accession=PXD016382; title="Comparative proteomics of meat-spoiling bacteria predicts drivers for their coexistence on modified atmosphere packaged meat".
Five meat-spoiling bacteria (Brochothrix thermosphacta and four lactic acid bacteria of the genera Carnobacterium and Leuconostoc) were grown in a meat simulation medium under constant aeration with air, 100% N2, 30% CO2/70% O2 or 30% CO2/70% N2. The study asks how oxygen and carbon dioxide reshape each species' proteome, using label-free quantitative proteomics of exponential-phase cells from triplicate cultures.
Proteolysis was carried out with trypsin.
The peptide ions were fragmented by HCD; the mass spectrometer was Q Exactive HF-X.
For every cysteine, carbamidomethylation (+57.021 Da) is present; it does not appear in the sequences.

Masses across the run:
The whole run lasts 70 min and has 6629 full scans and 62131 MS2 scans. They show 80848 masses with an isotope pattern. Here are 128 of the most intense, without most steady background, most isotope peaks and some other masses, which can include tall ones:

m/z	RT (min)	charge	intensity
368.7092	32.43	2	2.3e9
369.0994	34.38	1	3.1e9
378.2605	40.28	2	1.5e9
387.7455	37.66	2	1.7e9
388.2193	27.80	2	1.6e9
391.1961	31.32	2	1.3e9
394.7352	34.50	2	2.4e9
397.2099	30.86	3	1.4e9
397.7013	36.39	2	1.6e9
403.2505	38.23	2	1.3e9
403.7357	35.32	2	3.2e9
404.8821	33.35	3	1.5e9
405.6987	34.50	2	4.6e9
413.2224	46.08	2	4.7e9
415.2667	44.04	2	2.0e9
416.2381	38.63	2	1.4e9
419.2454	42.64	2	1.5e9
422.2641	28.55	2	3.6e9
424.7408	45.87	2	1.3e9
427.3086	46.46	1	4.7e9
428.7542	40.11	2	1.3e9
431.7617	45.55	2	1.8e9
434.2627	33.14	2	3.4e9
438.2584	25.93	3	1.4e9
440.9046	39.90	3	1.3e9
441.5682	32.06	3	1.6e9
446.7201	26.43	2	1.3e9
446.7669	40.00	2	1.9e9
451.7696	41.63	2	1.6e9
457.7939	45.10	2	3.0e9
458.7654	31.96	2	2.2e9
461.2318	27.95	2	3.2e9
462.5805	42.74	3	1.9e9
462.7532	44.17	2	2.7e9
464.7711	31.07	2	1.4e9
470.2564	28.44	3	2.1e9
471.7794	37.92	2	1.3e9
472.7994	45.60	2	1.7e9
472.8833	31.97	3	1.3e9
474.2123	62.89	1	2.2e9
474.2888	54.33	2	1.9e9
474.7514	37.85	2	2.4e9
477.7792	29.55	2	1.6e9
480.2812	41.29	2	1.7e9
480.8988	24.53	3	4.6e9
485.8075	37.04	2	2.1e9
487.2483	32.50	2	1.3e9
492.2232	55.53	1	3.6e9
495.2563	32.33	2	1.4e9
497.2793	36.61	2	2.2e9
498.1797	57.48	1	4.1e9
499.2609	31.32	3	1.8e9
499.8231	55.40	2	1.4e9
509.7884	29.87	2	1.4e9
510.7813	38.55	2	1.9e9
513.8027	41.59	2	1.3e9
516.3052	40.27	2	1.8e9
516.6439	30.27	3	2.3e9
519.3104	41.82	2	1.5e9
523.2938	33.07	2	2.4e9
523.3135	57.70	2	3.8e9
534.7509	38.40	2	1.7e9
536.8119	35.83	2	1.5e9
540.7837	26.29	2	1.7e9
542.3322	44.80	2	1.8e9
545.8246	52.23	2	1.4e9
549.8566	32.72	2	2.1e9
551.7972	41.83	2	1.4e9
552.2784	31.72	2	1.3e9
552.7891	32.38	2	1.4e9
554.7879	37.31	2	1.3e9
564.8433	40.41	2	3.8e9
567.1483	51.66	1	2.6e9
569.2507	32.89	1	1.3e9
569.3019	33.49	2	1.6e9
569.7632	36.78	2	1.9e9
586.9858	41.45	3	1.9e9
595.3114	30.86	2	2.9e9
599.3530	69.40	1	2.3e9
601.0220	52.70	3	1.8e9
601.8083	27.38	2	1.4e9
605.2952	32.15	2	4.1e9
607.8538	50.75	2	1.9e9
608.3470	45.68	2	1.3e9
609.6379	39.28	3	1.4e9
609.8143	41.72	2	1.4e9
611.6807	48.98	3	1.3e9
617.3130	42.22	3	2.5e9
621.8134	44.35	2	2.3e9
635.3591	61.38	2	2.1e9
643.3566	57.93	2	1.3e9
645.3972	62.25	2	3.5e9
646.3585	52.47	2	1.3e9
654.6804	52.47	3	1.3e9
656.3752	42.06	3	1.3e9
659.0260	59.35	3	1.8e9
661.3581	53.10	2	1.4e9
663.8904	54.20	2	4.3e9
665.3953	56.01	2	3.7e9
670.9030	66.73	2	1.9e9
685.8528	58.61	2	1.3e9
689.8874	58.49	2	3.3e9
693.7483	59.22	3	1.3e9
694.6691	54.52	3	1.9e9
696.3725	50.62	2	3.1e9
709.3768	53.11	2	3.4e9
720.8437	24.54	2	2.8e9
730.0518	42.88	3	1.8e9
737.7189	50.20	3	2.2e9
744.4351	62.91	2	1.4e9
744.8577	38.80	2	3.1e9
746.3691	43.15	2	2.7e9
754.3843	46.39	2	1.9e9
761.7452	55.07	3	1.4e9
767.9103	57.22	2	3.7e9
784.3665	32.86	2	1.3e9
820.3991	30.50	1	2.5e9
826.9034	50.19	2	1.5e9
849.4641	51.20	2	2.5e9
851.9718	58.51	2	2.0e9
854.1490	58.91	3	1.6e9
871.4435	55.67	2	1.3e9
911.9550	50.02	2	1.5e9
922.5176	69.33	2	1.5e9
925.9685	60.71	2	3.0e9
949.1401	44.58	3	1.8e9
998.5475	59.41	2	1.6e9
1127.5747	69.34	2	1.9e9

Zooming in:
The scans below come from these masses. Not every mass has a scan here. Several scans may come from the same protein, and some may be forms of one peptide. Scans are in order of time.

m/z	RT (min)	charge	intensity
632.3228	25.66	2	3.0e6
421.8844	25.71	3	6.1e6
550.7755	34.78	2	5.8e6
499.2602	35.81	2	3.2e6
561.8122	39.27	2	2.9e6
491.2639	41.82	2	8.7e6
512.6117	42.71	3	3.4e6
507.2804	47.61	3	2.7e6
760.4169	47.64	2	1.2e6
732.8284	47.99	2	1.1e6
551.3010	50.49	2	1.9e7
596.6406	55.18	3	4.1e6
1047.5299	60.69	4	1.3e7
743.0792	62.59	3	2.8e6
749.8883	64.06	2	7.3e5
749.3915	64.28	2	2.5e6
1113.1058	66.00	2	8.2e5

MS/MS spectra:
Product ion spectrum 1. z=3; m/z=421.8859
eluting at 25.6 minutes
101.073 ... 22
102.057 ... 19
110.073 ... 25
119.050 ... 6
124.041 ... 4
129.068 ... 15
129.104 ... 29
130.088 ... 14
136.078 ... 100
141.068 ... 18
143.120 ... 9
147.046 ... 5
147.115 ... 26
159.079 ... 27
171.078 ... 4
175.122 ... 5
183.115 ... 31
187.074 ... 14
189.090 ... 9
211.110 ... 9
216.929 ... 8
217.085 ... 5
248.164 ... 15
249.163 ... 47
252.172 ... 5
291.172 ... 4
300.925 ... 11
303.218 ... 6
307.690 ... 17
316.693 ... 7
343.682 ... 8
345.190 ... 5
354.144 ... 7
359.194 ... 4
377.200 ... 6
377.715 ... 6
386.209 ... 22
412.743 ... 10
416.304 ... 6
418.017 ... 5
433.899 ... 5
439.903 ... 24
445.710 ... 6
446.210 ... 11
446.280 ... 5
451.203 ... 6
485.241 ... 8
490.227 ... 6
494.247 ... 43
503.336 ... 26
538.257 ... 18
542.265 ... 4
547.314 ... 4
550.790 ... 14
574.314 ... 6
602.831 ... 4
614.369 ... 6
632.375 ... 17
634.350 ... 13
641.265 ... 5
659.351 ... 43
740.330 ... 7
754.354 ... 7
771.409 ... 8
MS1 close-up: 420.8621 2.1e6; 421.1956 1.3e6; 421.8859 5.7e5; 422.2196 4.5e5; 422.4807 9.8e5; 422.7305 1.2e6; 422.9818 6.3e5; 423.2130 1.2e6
Proposed sequence: YISEHSEAVTK (0.99)
Protein: MurR/RpiR family transcriptional regulator (RAK27_07065, A0AAW9K598)
Fragment assignments:
136.078	immonium Y
249.163	a2
494.247	y9²⁺
129.104	y1-H2O
147.115	y1
110.073	immonium H
386.209	y7²⁺
102.057	immonium E
248.164	y2
130.088	y1-NH3
550.790	y10²⁺
634.350	y6
771.409	y7
485.241	y9-H2O²⁺
354.144	int SEH
377.200	y7-H2O²⁺
547.314	y5

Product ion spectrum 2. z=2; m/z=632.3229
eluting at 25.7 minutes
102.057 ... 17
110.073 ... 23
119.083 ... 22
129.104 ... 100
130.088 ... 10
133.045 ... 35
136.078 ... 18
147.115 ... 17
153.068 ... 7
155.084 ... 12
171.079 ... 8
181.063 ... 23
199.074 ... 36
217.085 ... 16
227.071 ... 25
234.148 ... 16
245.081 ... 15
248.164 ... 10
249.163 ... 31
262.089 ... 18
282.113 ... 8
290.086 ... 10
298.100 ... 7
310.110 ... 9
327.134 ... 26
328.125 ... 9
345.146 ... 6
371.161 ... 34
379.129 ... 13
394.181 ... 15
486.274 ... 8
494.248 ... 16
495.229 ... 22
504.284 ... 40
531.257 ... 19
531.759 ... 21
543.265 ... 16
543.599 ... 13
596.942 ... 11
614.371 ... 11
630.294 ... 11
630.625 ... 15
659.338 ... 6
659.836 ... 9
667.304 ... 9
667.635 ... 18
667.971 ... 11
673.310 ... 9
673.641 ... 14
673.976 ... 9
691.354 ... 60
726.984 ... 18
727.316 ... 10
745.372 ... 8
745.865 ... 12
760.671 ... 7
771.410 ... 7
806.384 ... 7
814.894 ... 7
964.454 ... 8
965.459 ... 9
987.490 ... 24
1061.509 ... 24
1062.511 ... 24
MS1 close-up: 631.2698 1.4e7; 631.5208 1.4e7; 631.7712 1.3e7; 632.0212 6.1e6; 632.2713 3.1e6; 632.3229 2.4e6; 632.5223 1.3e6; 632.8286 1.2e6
The same neutral mass as scan 1, in a different charge state and at about the same time. Shared peaks include scan 1's y1, y2, y7 and y9²⁺.
Proposed sequence: YISEHSEAVTK (0.99)
Protein: MurR/RpiR family transcriptional regulator (RAK27_07065, A0AAW9K598)
Fragment assignments:
129.104	y1-H2O
249.163	a2
987.490	y9
110.073	immonium H
136.078	immonium Y
147.115	y1
102.057	immonium E
494.248	y9²⁺
630.294	b5
130.088	y1-NH3
248.164	y2
771.410	y7

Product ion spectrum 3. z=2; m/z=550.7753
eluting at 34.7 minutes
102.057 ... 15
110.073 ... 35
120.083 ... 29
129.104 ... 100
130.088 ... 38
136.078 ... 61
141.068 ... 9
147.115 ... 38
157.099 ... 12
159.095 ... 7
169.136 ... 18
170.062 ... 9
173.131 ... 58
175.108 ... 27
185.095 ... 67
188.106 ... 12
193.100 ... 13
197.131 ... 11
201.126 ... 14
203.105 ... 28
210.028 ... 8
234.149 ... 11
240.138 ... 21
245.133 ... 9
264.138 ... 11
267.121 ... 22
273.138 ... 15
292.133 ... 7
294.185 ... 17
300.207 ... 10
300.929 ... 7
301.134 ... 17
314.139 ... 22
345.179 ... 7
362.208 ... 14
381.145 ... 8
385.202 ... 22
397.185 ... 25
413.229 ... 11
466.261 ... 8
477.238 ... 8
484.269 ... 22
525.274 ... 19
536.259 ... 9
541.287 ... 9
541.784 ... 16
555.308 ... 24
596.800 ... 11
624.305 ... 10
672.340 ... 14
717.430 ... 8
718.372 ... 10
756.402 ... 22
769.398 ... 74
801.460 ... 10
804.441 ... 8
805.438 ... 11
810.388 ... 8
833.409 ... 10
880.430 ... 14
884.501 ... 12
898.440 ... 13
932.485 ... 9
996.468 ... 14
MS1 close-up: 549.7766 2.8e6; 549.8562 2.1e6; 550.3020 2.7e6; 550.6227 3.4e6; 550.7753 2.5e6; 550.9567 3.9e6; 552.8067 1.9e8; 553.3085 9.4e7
Proposed sequence: TTEPFYQSK (0.99)
Protein: MurR/RpiR family transcriptional regulator (RAK27_07065, A0AAW9K598)
Fragment assignments:
129.104	y1-H2O
769.398	y6
185.095	b2-H2O
136.078	immonium Y
130.088	y1-NH3
147.115	y1
120.083	immonium F
203.105	b2
175.108	a2
385.202	y6²⁺
314.139	b3-H2O
525.274	y4
102.057	immonium E
880.430	y7-H2O
672.340	y5
362.208	y3
898.440	y7
234.149	y2
264.138	int YQ-CO
536.259	int PFYQ
245.133	int PF
292.133	int YQ
345.179	y3-NH3
Likely interfering peptide: SIEKPVYDYAAHTR/3 at m/z 550.62, with b2 201.126, y3 413.229, y4 484.269, y5 555.308, y6 718.372, b8 932.485, y8 996.468

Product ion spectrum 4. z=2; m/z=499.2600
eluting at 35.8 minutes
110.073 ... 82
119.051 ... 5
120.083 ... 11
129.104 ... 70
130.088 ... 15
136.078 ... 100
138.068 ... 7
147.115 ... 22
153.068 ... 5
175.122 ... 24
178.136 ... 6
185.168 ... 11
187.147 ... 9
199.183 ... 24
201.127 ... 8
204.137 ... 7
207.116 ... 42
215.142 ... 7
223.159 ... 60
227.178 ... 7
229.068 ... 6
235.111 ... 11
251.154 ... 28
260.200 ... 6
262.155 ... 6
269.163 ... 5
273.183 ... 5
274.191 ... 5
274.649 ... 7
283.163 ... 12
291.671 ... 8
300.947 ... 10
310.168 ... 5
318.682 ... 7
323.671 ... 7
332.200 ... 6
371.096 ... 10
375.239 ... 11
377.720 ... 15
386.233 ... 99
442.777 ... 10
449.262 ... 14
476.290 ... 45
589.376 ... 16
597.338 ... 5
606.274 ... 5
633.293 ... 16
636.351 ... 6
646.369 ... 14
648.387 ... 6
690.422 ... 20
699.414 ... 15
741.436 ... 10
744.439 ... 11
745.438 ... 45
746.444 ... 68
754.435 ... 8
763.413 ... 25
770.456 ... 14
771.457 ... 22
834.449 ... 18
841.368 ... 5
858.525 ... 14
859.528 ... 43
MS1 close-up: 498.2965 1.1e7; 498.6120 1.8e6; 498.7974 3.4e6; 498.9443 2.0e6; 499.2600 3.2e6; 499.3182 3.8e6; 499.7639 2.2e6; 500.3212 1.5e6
Proposed sequence: YADQM[Oxidation]LIK (0.99)
Protein: Phage protein (RAK27_17330, A0AAW9K755)
Fragment assignments:
136.078	immonium Y
129.104	y1-H2O
207.116	a2
763.413	y6
147.115	y1
834.449	y7
130.088	y1-NH3
699.414	y6-CH4SO
770.456	y7-CH4SO
235.111	b2
648.387	y5
260.200	y2
Likely interfering peptide: IKDAAM[Oxidation]ASTITLSR/3 at m/z 498.61, with y1 175.122, y2 262.155, y3 375.239, y4 476.290, y5 589.376, y6 690.422

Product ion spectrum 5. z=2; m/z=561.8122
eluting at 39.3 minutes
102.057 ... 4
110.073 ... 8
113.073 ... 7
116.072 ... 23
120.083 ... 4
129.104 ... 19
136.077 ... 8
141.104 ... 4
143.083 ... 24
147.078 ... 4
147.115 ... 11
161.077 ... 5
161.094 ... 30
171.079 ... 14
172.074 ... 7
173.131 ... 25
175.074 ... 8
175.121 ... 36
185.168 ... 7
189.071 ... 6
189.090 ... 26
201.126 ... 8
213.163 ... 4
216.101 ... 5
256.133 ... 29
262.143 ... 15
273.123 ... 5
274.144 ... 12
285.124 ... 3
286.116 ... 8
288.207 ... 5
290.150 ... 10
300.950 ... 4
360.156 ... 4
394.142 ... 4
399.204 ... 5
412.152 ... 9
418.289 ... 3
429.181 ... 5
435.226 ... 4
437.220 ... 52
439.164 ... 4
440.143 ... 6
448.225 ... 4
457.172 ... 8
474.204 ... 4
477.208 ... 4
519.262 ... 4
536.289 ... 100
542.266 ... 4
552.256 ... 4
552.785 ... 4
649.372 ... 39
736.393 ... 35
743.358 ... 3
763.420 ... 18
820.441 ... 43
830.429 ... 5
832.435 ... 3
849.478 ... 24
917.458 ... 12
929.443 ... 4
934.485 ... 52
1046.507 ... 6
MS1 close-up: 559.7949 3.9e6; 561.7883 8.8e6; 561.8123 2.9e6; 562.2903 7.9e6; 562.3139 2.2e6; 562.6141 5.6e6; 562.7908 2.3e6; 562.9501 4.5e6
Proposed sequence: SSVLSITNSSK (0.99)
Protein: MurR/RpiR family transcriptional regulator (RAK27_07065, A0AAW9K598)
Fragment assignments:
736.393	y7
256.133	b3-H2O
849.478	y8
129.104	y1-H2O
274.144	b3
147.115	y1
175.074	b2
435.226	y4
147.078	a2
Likely interfering peptide: STNGNIVFDR/2 at m/z 561.79, with y1 175.121, b2 189.090, y2 290.150, b4 360.156, y3 437.220, b5 474.204, y4 536.289, y5 649.372, y6 763.420, y7 820.441, y8 934.485

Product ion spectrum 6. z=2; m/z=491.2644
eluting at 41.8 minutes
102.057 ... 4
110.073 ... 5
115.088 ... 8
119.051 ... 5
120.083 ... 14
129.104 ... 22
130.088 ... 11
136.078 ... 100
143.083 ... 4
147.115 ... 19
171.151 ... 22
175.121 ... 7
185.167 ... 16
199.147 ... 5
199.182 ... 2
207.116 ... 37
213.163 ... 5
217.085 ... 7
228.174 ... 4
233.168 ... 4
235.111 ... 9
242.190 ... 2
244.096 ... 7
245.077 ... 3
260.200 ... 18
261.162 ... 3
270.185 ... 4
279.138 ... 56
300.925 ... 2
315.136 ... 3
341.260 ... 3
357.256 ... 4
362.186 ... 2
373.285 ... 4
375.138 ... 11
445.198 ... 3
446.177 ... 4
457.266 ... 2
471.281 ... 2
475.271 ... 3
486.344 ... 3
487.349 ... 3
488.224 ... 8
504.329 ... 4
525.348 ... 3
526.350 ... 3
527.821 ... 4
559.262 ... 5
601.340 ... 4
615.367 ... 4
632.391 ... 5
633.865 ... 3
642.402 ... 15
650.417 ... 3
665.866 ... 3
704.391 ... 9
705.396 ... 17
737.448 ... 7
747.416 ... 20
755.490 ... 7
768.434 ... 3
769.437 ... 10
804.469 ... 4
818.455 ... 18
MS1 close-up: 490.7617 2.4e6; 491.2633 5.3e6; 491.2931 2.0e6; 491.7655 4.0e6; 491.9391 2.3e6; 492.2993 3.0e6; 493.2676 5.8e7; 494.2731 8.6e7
Against scan 4, the neutral mass is about 15.99 Da lighter. The peaks in common include scan 4's b2, y1 and y2. Shifted by that mass: that scan's y5 to 632.391, y6 to 747.416, y7 to 818.455.
Proposed sequence: YADQMLIK (0.99)
Protein: Phage protein (RAK27_17330, A0AAW9K755)
Fragment assignments:
136.078	immonium Y
207.116	a2
129.104	y1-H2O
747.416	y6
147.115	y1
818.455	y7
260.200	y2
375.138	int DQM
130.088	y1-NH3
235.111	b2
488.224	int DQML
632.391	y5
373.285	y3
446.177	int ADQM
504.329	y4
615.367	y5-NH3
315.136	int ADQ
242.190	y2-H2O

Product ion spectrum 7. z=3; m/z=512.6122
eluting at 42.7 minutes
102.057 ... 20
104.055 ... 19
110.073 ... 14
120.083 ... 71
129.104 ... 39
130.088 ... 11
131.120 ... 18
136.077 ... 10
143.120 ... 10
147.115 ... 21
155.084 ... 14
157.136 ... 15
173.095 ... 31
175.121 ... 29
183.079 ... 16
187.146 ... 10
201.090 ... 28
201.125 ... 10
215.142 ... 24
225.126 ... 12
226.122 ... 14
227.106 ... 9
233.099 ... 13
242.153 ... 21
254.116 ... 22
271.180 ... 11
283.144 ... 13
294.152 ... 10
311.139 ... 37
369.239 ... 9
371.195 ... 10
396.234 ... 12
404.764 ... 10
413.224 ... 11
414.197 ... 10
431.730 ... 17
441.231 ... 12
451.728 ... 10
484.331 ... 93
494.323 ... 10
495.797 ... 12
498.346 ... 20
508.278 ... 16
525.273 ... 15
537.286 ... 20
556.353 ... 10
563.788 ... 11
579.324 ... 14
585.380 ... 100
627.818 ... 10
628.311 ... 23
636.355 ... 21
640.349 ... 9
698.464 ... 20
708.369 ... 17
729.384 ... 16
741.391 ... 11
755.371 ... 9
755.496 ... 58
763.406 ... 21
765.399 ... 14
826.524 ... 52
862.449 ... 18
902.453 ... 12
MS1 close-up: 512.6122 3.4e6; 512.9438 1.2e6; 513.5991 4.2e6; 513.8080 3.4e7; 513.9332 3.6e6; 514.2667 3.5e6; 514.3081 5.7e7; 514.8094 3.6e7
Proposed sequence: LKDSVGEVEATLM[Oxidation]K (0.90)
Protein: Endonuclease III (nth, A0AAW9K0V4)
Fragment assignments:
129.104	y1-H2O
147.115	y1
102.057	immonium E
104.055	immonium M
708.369	y6
729.384	b7
579.324	y5
130.088	y1-NH3
294.152	y2
Likely interfering peptide: NKDFATPEVNFTR/3 at m/z 513.60, with y1 175.121, y4 537.286, y5 636.355, y6 765.399, y7 862.449

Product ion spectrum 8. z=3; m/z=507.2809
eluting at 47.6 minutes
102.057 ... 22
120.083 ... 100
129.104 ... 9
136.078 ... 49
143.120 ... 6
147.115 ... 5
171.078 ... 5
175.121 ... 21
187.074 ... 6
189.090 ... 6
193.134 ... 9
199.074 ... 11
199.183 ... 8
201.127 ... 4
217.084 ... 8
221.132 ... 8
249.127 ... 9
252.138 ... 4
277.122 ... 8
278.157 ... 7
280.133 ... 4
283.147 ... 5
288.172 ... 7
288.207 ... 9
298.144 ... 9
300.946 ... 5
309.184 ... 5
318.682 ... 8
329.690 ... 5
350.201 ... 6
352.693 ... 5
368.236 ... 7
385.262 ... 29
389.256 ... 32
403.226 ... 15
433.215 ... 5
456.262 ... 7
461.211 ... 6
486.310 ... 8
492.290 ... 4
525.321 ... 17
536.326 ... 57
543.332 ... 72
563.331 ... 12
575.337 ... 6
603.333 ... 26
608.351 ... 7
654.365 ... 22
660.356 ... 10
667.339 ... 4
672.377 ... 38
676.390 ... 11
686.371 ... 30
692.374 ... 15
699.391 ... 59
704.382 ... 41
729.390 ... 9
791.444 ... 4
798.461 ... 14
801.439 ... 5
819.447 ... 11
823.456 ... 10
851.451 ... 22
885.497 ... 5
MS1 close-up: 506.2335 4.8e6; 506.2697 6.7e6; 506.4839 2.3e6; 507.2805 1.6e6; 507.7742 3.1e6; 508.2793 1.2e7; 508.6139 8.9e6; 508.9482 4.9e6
Relative to scan 7, the neutral mass is about 15.99 Da lighter. Shared peaks include that scan's b7 and y1. Moved by the same mass: scan 7's y2 to 278.157, y5 to 563.331, y6 to 692.374.
Proposed sequence: LKDSVGEVEATLMK (0.90)
Protein: Endonuclease III (nth, A0AAW9K0V4)
Fragment assignments:
102.057	immonium E
692.374	y6
563.331	y5
729.390	b7
129.104	y1-H2O
278.157	y2
147.115	y1
492.290	y4
791.444	y7
Likely interfering peptide: IRDAFTFEGTPIR/3 at m/z 508.28, with y1 175.121, y2 288.207, y3 385.262, b4 456.262, y4 486.310, y5 543.332, b5 603.333, y6 672.377, b6 704.382, y7 819.447, b7 851.451

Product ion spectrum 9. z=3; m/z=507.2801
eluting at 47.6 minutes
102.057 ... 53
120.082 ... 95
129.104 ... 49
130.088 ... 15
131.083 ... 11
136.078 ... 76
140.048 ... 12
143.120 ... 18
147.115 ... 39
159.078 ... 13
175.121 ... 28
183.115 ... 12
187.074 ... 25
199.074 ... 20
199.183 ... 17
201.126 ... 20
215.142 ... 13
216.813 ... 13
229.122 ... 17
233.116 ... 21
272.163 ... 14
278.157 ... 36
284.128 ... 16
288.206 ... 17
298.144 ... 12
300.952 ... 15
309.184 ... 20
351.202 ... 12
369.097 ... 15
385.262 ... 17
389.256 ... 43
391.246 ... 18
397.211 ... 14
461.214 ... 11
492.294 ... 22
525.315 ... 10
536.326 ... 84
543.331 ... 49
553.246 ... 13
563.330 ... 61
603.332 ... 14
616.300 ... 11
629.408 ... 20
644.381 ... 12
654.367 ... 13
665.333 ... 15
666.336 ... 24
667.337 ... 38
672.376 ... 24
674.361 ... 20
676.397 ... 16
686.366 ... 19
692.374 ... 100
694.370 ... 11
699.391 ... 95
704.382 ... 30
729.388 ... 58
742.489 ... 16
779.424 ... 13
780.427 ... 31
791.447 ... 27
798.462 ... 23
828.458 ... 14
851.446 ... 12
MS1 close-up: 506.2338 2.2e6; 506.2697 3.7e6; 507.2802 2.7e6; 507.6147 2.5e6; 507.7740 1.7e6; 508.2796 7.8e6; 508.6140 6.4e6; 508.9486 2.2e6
The same precursor as scan 8 and at about the same time. Recurring here: scan 8's b7, y1, y2, y4, y5, y6 and y7.
Proposed sequence: LKDSVGEVEATLMK (0.99)
Protein: Endonuclease III (nth, A0AAW9K0V4)
Fragment assignments:
692.374	y6
563.330	y5
729.388	b7
102.057	immonium E
129.104	y1-H2O
147.115	y1
278.157	y2
791.447	y7
492.294	y4
674.361	y6-H2O
391.246	y3
130.088	y1-NH3
272.163	b5²⁺
828.458	b8
525.315	b5-H2O
Likely interfering peptide: IRDAFTFEGTPIR/3 at m/z 508.28, with y1 175.121, y2 288.206, y3 385.262, y5 543.331, b5 603.332, y6 672.376, b6 704.382

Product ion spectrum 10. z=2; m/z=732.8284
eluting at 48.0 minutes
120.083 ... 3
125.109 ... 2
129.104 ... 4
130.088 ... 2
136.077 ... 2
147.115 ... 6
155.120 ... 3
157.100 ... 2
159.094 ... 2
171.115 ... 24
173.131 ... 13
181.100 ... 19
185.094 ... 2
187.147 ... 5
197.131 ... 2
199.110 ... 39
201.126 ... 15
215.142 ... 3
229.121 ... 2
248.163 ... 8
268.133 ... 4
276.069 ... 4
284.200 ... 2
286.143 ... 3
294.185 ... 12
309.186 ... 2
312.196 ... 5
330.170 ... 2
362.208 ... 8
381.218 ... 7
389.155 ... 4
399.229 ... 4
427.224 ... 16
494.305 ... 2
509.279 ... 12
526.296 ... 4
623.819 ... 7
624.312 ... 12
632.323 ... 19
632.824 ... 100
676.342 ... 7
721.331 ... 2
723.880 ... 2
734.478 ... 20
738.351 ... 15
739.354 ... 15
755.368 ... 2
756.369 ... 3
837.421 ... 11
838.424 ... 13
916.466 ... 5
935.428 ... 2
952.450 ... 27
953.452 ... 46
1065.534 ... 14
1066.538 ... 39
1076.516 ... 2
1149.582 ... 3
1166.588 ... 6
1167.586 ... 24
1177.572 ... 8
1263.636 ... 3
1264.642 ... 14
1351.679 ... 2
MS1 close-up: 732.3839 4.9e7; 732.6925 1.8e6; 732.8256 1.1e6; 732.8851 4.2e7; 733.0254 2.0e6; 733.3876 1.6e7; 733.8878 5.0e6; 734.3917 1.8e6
Proposed sequence: CDICPLLEECR (0.90)
Protein: Endonuclease III (nth, A0AAW9K0V4)
Fragment assignments:
916.466	y7
276.069	b2
389.155	b3

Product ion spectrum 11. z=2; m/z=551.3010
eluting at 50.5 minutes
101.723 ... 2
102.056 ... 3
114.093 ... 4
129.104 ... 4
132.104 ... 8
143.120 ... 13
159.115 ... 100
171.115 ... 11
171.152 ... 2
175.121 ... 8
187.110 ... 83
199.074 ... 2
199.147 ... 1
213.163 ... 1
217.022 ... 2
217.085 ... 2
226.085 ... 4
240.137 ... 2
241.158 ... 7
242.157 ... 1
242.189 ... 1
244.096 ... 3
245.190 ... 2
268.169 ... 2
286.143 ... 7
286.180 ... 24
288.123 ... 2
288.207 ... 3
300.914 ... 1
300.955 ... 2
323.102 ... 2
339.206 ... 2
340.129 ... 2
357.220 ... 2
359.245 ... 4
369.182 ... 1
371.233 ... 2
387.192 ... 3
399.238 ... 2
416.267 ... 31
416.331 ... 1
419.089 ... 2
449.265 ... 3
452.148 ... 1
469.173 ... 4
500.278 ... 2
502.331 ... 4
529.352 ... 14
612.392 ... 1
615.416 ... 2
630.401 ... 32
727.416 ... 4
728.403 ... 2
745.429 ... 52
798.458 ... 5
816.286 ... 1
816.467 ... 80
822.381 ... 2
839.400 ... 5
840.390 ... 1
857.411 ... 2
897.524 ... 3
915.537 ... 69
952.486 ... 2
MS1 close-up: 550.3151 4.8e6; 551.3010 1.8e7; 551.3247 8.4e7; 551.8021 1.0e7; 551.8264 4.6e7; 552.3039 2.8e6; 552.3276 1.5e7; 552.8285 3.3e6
Proposed sequence: ENNELKELI (0.90)
Protein: DUF975 family protein (RAK27_07350, A0AAW9JSH1)
Fragment assignments:
132.104	y1
839.400	b7-H2O
226.085	b2-H2O
114.093	y1-H2O
469.173	b4-H2O
502.331	y4
244.096	b2
102.056	a1
340.129	b3-H2O
615.416	y5
857.411	b7
245.190	y2
952.486	b8-H2O
840.390	b7-NH3
Likely interfering peptide: SVVADTLGALR/2 at m/z 551.32, with y1 175.121, b2 187.110, b3 286.180, y2 288.207, b4 357.220, y3 359.245, y4 416.267, y5 529.352, y6 630.401, y7 745.429, y8 816.467, y9 915.537

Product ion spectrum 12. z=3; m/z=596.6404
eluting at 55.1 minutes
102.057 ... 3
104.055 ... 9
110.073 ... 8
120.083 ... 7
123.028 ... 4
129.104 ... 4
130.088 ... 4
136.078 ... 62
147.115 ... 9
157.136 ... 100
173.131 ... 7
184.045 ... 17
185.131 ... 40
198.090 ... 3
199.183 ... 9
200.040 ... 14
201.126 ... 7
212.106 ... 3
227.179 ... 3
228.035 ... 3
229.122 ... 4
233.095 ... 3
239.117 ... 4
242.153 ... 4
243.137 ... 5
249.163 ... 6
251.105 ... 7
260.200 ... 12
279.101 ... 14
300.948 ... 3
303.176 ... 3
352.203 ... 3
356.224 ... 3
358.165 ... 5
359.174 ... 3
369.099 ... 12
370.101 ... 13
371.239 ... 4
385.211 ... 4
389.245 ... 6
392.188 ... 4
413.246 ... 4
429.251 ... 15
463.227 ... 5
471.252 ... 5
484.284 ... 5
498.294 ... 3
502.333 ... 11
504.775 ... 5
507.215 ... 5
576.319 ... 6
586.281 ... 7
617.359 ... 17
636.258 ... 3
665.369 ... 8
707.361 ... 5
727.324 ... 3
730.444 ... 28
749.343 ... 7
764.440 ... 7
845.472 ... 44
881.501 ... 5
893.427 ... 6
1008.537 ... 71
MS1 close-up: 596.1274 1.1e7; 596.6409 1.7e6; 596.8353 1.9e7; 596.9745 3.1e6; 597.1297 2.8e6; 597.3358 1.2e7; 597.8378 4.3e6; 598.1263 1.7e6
Proposed sequence: TIHAIEVMGEMFPNAK (0.90)
Protein: Endonuclease III (nth, A0AAW9K0V4)
Fragment assignments:
429.251	y4
104.055	immonium M
147.115	y1
110.073	immonium H
665.369	b6
764.440	b7
120.083	immonium F
201.126	y2-NH3
576.319	y5
893.427	y8
707.361	y6
129.104	y1-H2O
130.088	y1-NH3
102.057	immonium E
352.203	b3

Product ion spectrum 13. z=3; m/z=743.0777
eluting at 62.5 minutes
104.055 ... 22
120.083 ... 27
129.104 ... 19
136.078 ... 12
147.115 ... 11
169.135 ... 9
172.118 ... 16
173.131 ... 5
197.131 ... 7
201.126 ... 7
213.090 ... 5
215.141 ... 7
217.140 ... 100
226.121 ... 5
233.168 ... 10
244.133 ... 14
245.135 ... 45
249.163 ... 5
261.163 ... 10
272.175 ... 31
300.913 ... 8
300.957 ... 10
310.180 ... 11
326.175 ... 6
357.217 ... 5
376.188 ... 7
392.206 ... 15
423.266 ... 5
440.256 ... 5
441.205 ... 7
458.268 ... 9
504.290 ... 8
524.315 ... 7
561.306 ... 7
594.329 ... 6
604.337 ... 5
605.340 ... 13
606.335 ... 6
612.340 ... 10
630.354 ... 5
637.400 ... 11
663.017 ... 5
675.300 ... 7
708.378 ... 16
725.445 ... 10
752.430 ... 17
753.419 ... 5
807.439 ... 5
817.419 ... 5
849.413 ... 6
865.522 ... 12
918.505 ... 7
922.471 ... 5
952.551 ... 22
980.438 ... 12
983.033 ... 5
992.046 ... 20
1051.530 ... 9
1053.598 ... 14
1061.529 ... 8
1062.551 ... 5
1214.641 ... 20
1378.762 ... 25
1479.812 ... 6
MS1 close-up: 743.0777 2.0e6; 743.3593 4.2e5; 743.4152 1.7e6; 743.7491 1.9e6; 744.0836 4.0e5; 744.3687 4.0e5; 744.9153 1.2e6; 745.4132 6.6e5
Proposed sequence: MLFLDKTPDLTSLDLTLYK (0.99)
Protein: MurR/RpiR family transcriptional regulator (RAK27_07065, A0AAW9K598)
Fragment assignments:
217.140	a2
245.135	b2
120.083	immonium F
1378.762	y12
952.551	y8
104.055	immonium M
992.046	y17²⁺
129.104	y1-H2O
752.430	y6
392.206	b3
244.133	int DK
1053.598	y9
865.522	y7
136.078	immonium Y
310.180	y2
637.400	y5
147.115	y1
261.163	int LF
233.168	int LF-CO
458.268	int LDKT
504.290	int FLDK
524.315	y4
197.131	int LT-H2O
918.505	y16²⁺
201.126	int SL
215.141	int LT
326.175	int PDL
1479.812	y13
423.266	y3
357.217	int LDK
213.090	int PD
173.131	int SL-CO

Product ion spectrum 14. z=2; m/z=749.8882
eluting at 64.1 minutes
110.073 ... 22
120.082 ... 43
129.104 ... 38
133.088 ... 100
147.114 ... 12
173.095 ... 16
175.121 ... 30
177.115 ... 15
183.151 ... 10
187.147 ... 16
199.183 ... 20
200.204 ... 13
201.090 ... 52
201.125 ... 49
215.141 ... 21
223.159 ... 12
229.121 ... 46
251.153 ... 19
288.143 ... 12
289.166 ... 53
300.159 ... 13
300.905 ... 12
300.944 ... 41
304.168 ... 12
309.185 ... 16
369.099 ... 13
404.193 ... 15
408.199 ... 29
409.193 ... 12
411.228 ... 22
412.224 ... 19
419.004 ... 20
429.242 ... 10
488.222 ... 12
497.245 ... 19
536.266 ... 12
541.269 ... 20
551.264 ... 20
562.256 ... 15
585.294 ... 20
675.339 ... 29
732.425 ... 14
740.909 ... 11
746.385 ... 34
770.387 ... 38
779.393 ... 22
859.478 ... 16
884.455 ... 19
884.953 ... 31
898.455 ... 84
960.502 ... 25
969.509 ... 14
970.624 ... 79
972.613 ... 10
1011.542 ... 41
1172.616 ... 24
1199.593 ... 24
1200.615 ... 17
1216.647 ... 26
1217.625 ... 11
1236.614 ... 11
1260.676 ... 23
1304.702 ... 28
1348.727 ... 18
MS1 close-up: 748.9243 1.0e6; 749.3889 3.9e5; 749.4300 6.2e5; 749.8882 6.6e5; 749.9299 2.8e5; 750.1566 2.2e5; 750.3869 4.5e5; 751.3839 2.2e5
Proposed sequence: AEVGMIFSIFN[Deamidated]GGR (0.90)
Protein: DUF975 family protein (RAK27_07350, A0AAW9JSH1)
Fragment assignments:
898.455	y8
289.166	y3
201.090	b2
120.082	immonium F
1011.542	y9
175.121	y1
1199.593	y11
551.264	y5
173.095	a2
404.193	y4
300.159	b3
488.222	b5
288.143	int VGM

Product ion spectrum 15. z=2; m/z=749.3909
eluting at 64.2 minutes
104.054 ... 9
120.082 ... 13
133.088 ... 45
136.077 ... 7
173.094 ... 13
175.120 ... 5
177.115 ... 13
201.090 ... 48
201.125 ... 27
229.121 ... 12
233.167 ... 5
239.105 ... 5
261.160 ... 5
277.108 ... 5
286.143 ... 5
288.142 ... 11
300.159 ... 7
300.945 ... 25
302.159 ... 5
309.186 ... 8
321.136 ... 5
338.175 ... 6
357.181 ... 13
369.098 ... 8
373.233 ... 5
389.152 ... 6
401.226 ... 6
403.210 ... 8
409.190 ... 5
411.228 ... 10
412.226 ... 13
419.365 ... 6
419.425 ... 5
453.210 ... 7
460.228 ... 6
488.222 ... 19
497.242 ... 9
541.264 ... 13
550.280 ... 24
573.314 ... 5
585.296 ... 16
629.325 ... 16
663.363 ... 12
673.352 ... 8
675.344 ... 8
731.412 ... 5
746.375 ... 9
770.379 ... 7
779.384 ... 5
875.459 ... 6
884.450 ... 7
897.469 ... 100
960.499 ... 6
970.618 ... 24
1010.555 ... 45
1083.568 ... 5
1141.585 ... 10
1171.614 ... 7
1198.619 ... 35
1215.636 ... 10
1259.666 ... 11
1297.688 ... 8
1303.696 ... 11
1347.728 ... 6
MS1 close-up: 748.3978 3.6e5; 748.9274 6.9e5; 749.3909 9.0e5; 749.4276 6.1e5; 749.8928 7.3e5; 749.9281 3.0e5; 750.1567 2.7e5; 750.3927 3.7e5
Against scan 14, this peptide measures about 0.99 Da lighter. Shared peaks include scan 14's b2, b3, b5 and y1. Moved by the same mass: scan 14's y5 to 550.280, y8 to 897.469, y9 to 1010.555, y11 to 1198.619.
Proposed sequence: AEVGMIFSIFNGGR (0.99)
Protein: DUF975 family protein (RAK27_07350, A0AAW9JSH1)
Fragment assignments:
897.469	y8
201.090	b2
1010.555	y9
1198.619	y11
201.125	int SI
550.280	y5
488.222	b5
357.181	b4
120.082	immonium F
173.094	a2
229.121	int EV
663.363	y6
288.142	int VGM
104.054	immonium M
403.210	y4
1297.688	y12
300.159	b3
401.226	int VGMI
460.228	a5
175.120	y1
286.143	int EVG
302.159	int GMI

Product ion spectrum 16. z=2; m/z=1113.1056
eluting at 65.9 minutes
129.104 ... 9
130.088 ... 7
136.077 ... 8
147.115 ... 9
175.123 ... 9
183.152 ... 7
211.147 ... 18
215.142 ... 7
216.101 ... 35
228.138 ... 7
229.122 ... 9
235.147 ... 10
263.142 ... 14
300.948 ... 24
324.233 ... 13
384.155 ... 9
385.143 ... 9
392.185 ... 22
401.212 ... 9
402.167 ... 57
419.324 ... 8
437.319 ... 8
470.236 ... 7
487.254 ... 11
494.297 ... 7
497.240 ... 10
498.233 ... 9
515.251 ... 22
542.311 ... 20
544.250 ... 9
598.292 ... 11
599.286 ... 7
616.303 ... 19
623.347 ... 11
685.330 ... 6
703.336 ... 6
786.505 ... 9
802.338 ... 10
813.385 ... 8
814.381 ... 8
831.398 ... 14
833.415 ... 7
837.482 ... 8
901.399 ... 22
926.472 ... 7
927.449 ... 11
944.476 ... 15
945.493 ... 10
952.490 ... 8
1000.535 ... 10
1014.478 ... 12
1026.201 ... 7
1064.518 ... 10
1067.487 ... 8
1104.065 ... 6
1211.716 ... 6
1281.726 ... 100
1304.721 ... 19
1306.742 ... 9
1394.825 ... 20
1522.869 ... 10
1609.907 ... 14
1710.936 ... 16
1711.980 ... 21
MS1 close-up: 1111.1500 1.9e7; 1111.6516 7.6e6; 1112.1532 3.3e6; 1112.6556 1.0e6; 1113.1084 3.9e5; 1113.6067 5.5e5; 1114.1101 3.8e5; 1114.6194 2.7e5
Proposed sequence: NTADITSQLPALYTIEYLAK (0.99)
Protein: MurR/RpiR family transcriptional regulator (RAK27_07065, A0AAW9K598)
Fragment assignments:
1281.726	y11
402.167	b4
216.101	b2
515.251	b5
1394.825	y12
616.303	b6
211.147	int LP
1710.936	y15
944.476	b9
1609.907	y14
831.398	b8
623.347	y5
927.449	b9-NH3
598.292	b6-H2O
487.254	a5
1522.869	y13
497.240	b5-H2O
1000.535	y8
498.233	b5-NH3
384.155	b4-H2O
385.143	b4-NH3
229.122	int DI
129.104	y1-H2O
147.115	y1
136.077	immonium Y
814.381	b8-H2O iso1
813.385	b8-H2O
837.482	y7
494.297	y4
215.142	int IT
183.152	int LP-CO
926.472	b9-H2O
130.088	y1-NH3
685.330	b7-H2O
703.336	b7

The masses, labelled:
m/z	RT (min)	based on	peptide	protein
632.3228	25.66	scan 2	YISEHSEAVTK	MurR/RpiR family transcriptional regulator (A0AAW9K598)
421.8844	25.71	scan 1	YISEHSEAVTK	MurR/RpiR family transcriptional regulator (A0AAW9K598)
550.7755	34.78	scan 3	TTEPFYQSK	MurR/RpiR family transcriptional regulator (A0AAW9K598)
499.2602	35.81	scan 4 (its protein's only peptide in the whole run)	YADQM[Oxidation]LIK	Phage protein (A0AAW9K755) (rests on one peptide)
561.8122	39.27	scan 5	SSVLSITNSSK	MurR/RpiR family transcriptional regulator (A0AAW9K598)
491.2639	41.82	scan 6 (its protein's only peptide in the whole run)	YADQMLIK	Phage protein (A0AAW9K755) (rests on one peptide)
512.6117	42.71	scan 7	LKDSVGEVEATLM[Oxidation]K	nth
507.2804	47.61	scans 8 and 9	LKDSVGEVEATLMK	nth
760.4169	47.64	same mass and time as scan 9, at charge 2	LKDSVGEVEATLMK	nth
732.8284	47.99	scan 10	CDICPLLEECR	nth
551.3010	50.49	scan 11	ENNELKELI	DUF975 family protein (A0AAW9JSH1)
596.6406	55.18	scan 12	TIHAIEVMGEMFPNAK	nth
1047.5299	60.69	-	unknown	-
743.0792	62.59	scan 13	MLFLDKTPDLTSLDLTLYK	MurR/RpiR family transcriptional regulator (A0AAW9K598)
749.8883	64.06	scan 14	AEVGMIFSIFN[Deamidated]GGR	DUF975 family protein (A0AAW9JSH1)
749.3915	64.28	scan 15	AEVGMIFSIFNGGR	DUF975 family protein (A0AAW9JSH1)
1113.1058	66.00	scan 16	NTADITSQLPALYTIEYLAK	MurR/RpiR family transcriptional regulator (A0AAW9K598)

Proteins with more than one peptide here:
- Scans 1, 2, 3, 5, 13 and 16: 5 peptides of MurR/RpiR family transcriptional regulator (RAK27_07065, A0AAW9K598). These scans cover residues 1-30, 95-103, 191-201 and 222-241 of its 250 residues.
- Scans 7, 8, 9, 10 and 12: 3 peptides of Endonuclease III (nth, A0AAW9K0V4). These scans cover residues 7-22, 154-167 and 196-206 of its 214 residues.
- Scans 11, 14 and 15: 2 peptides of DUF975 family protein (RAK27_07350, A0AAW9JSH1). These scans cover residues 79-92 and 247-255 of its 255 residues.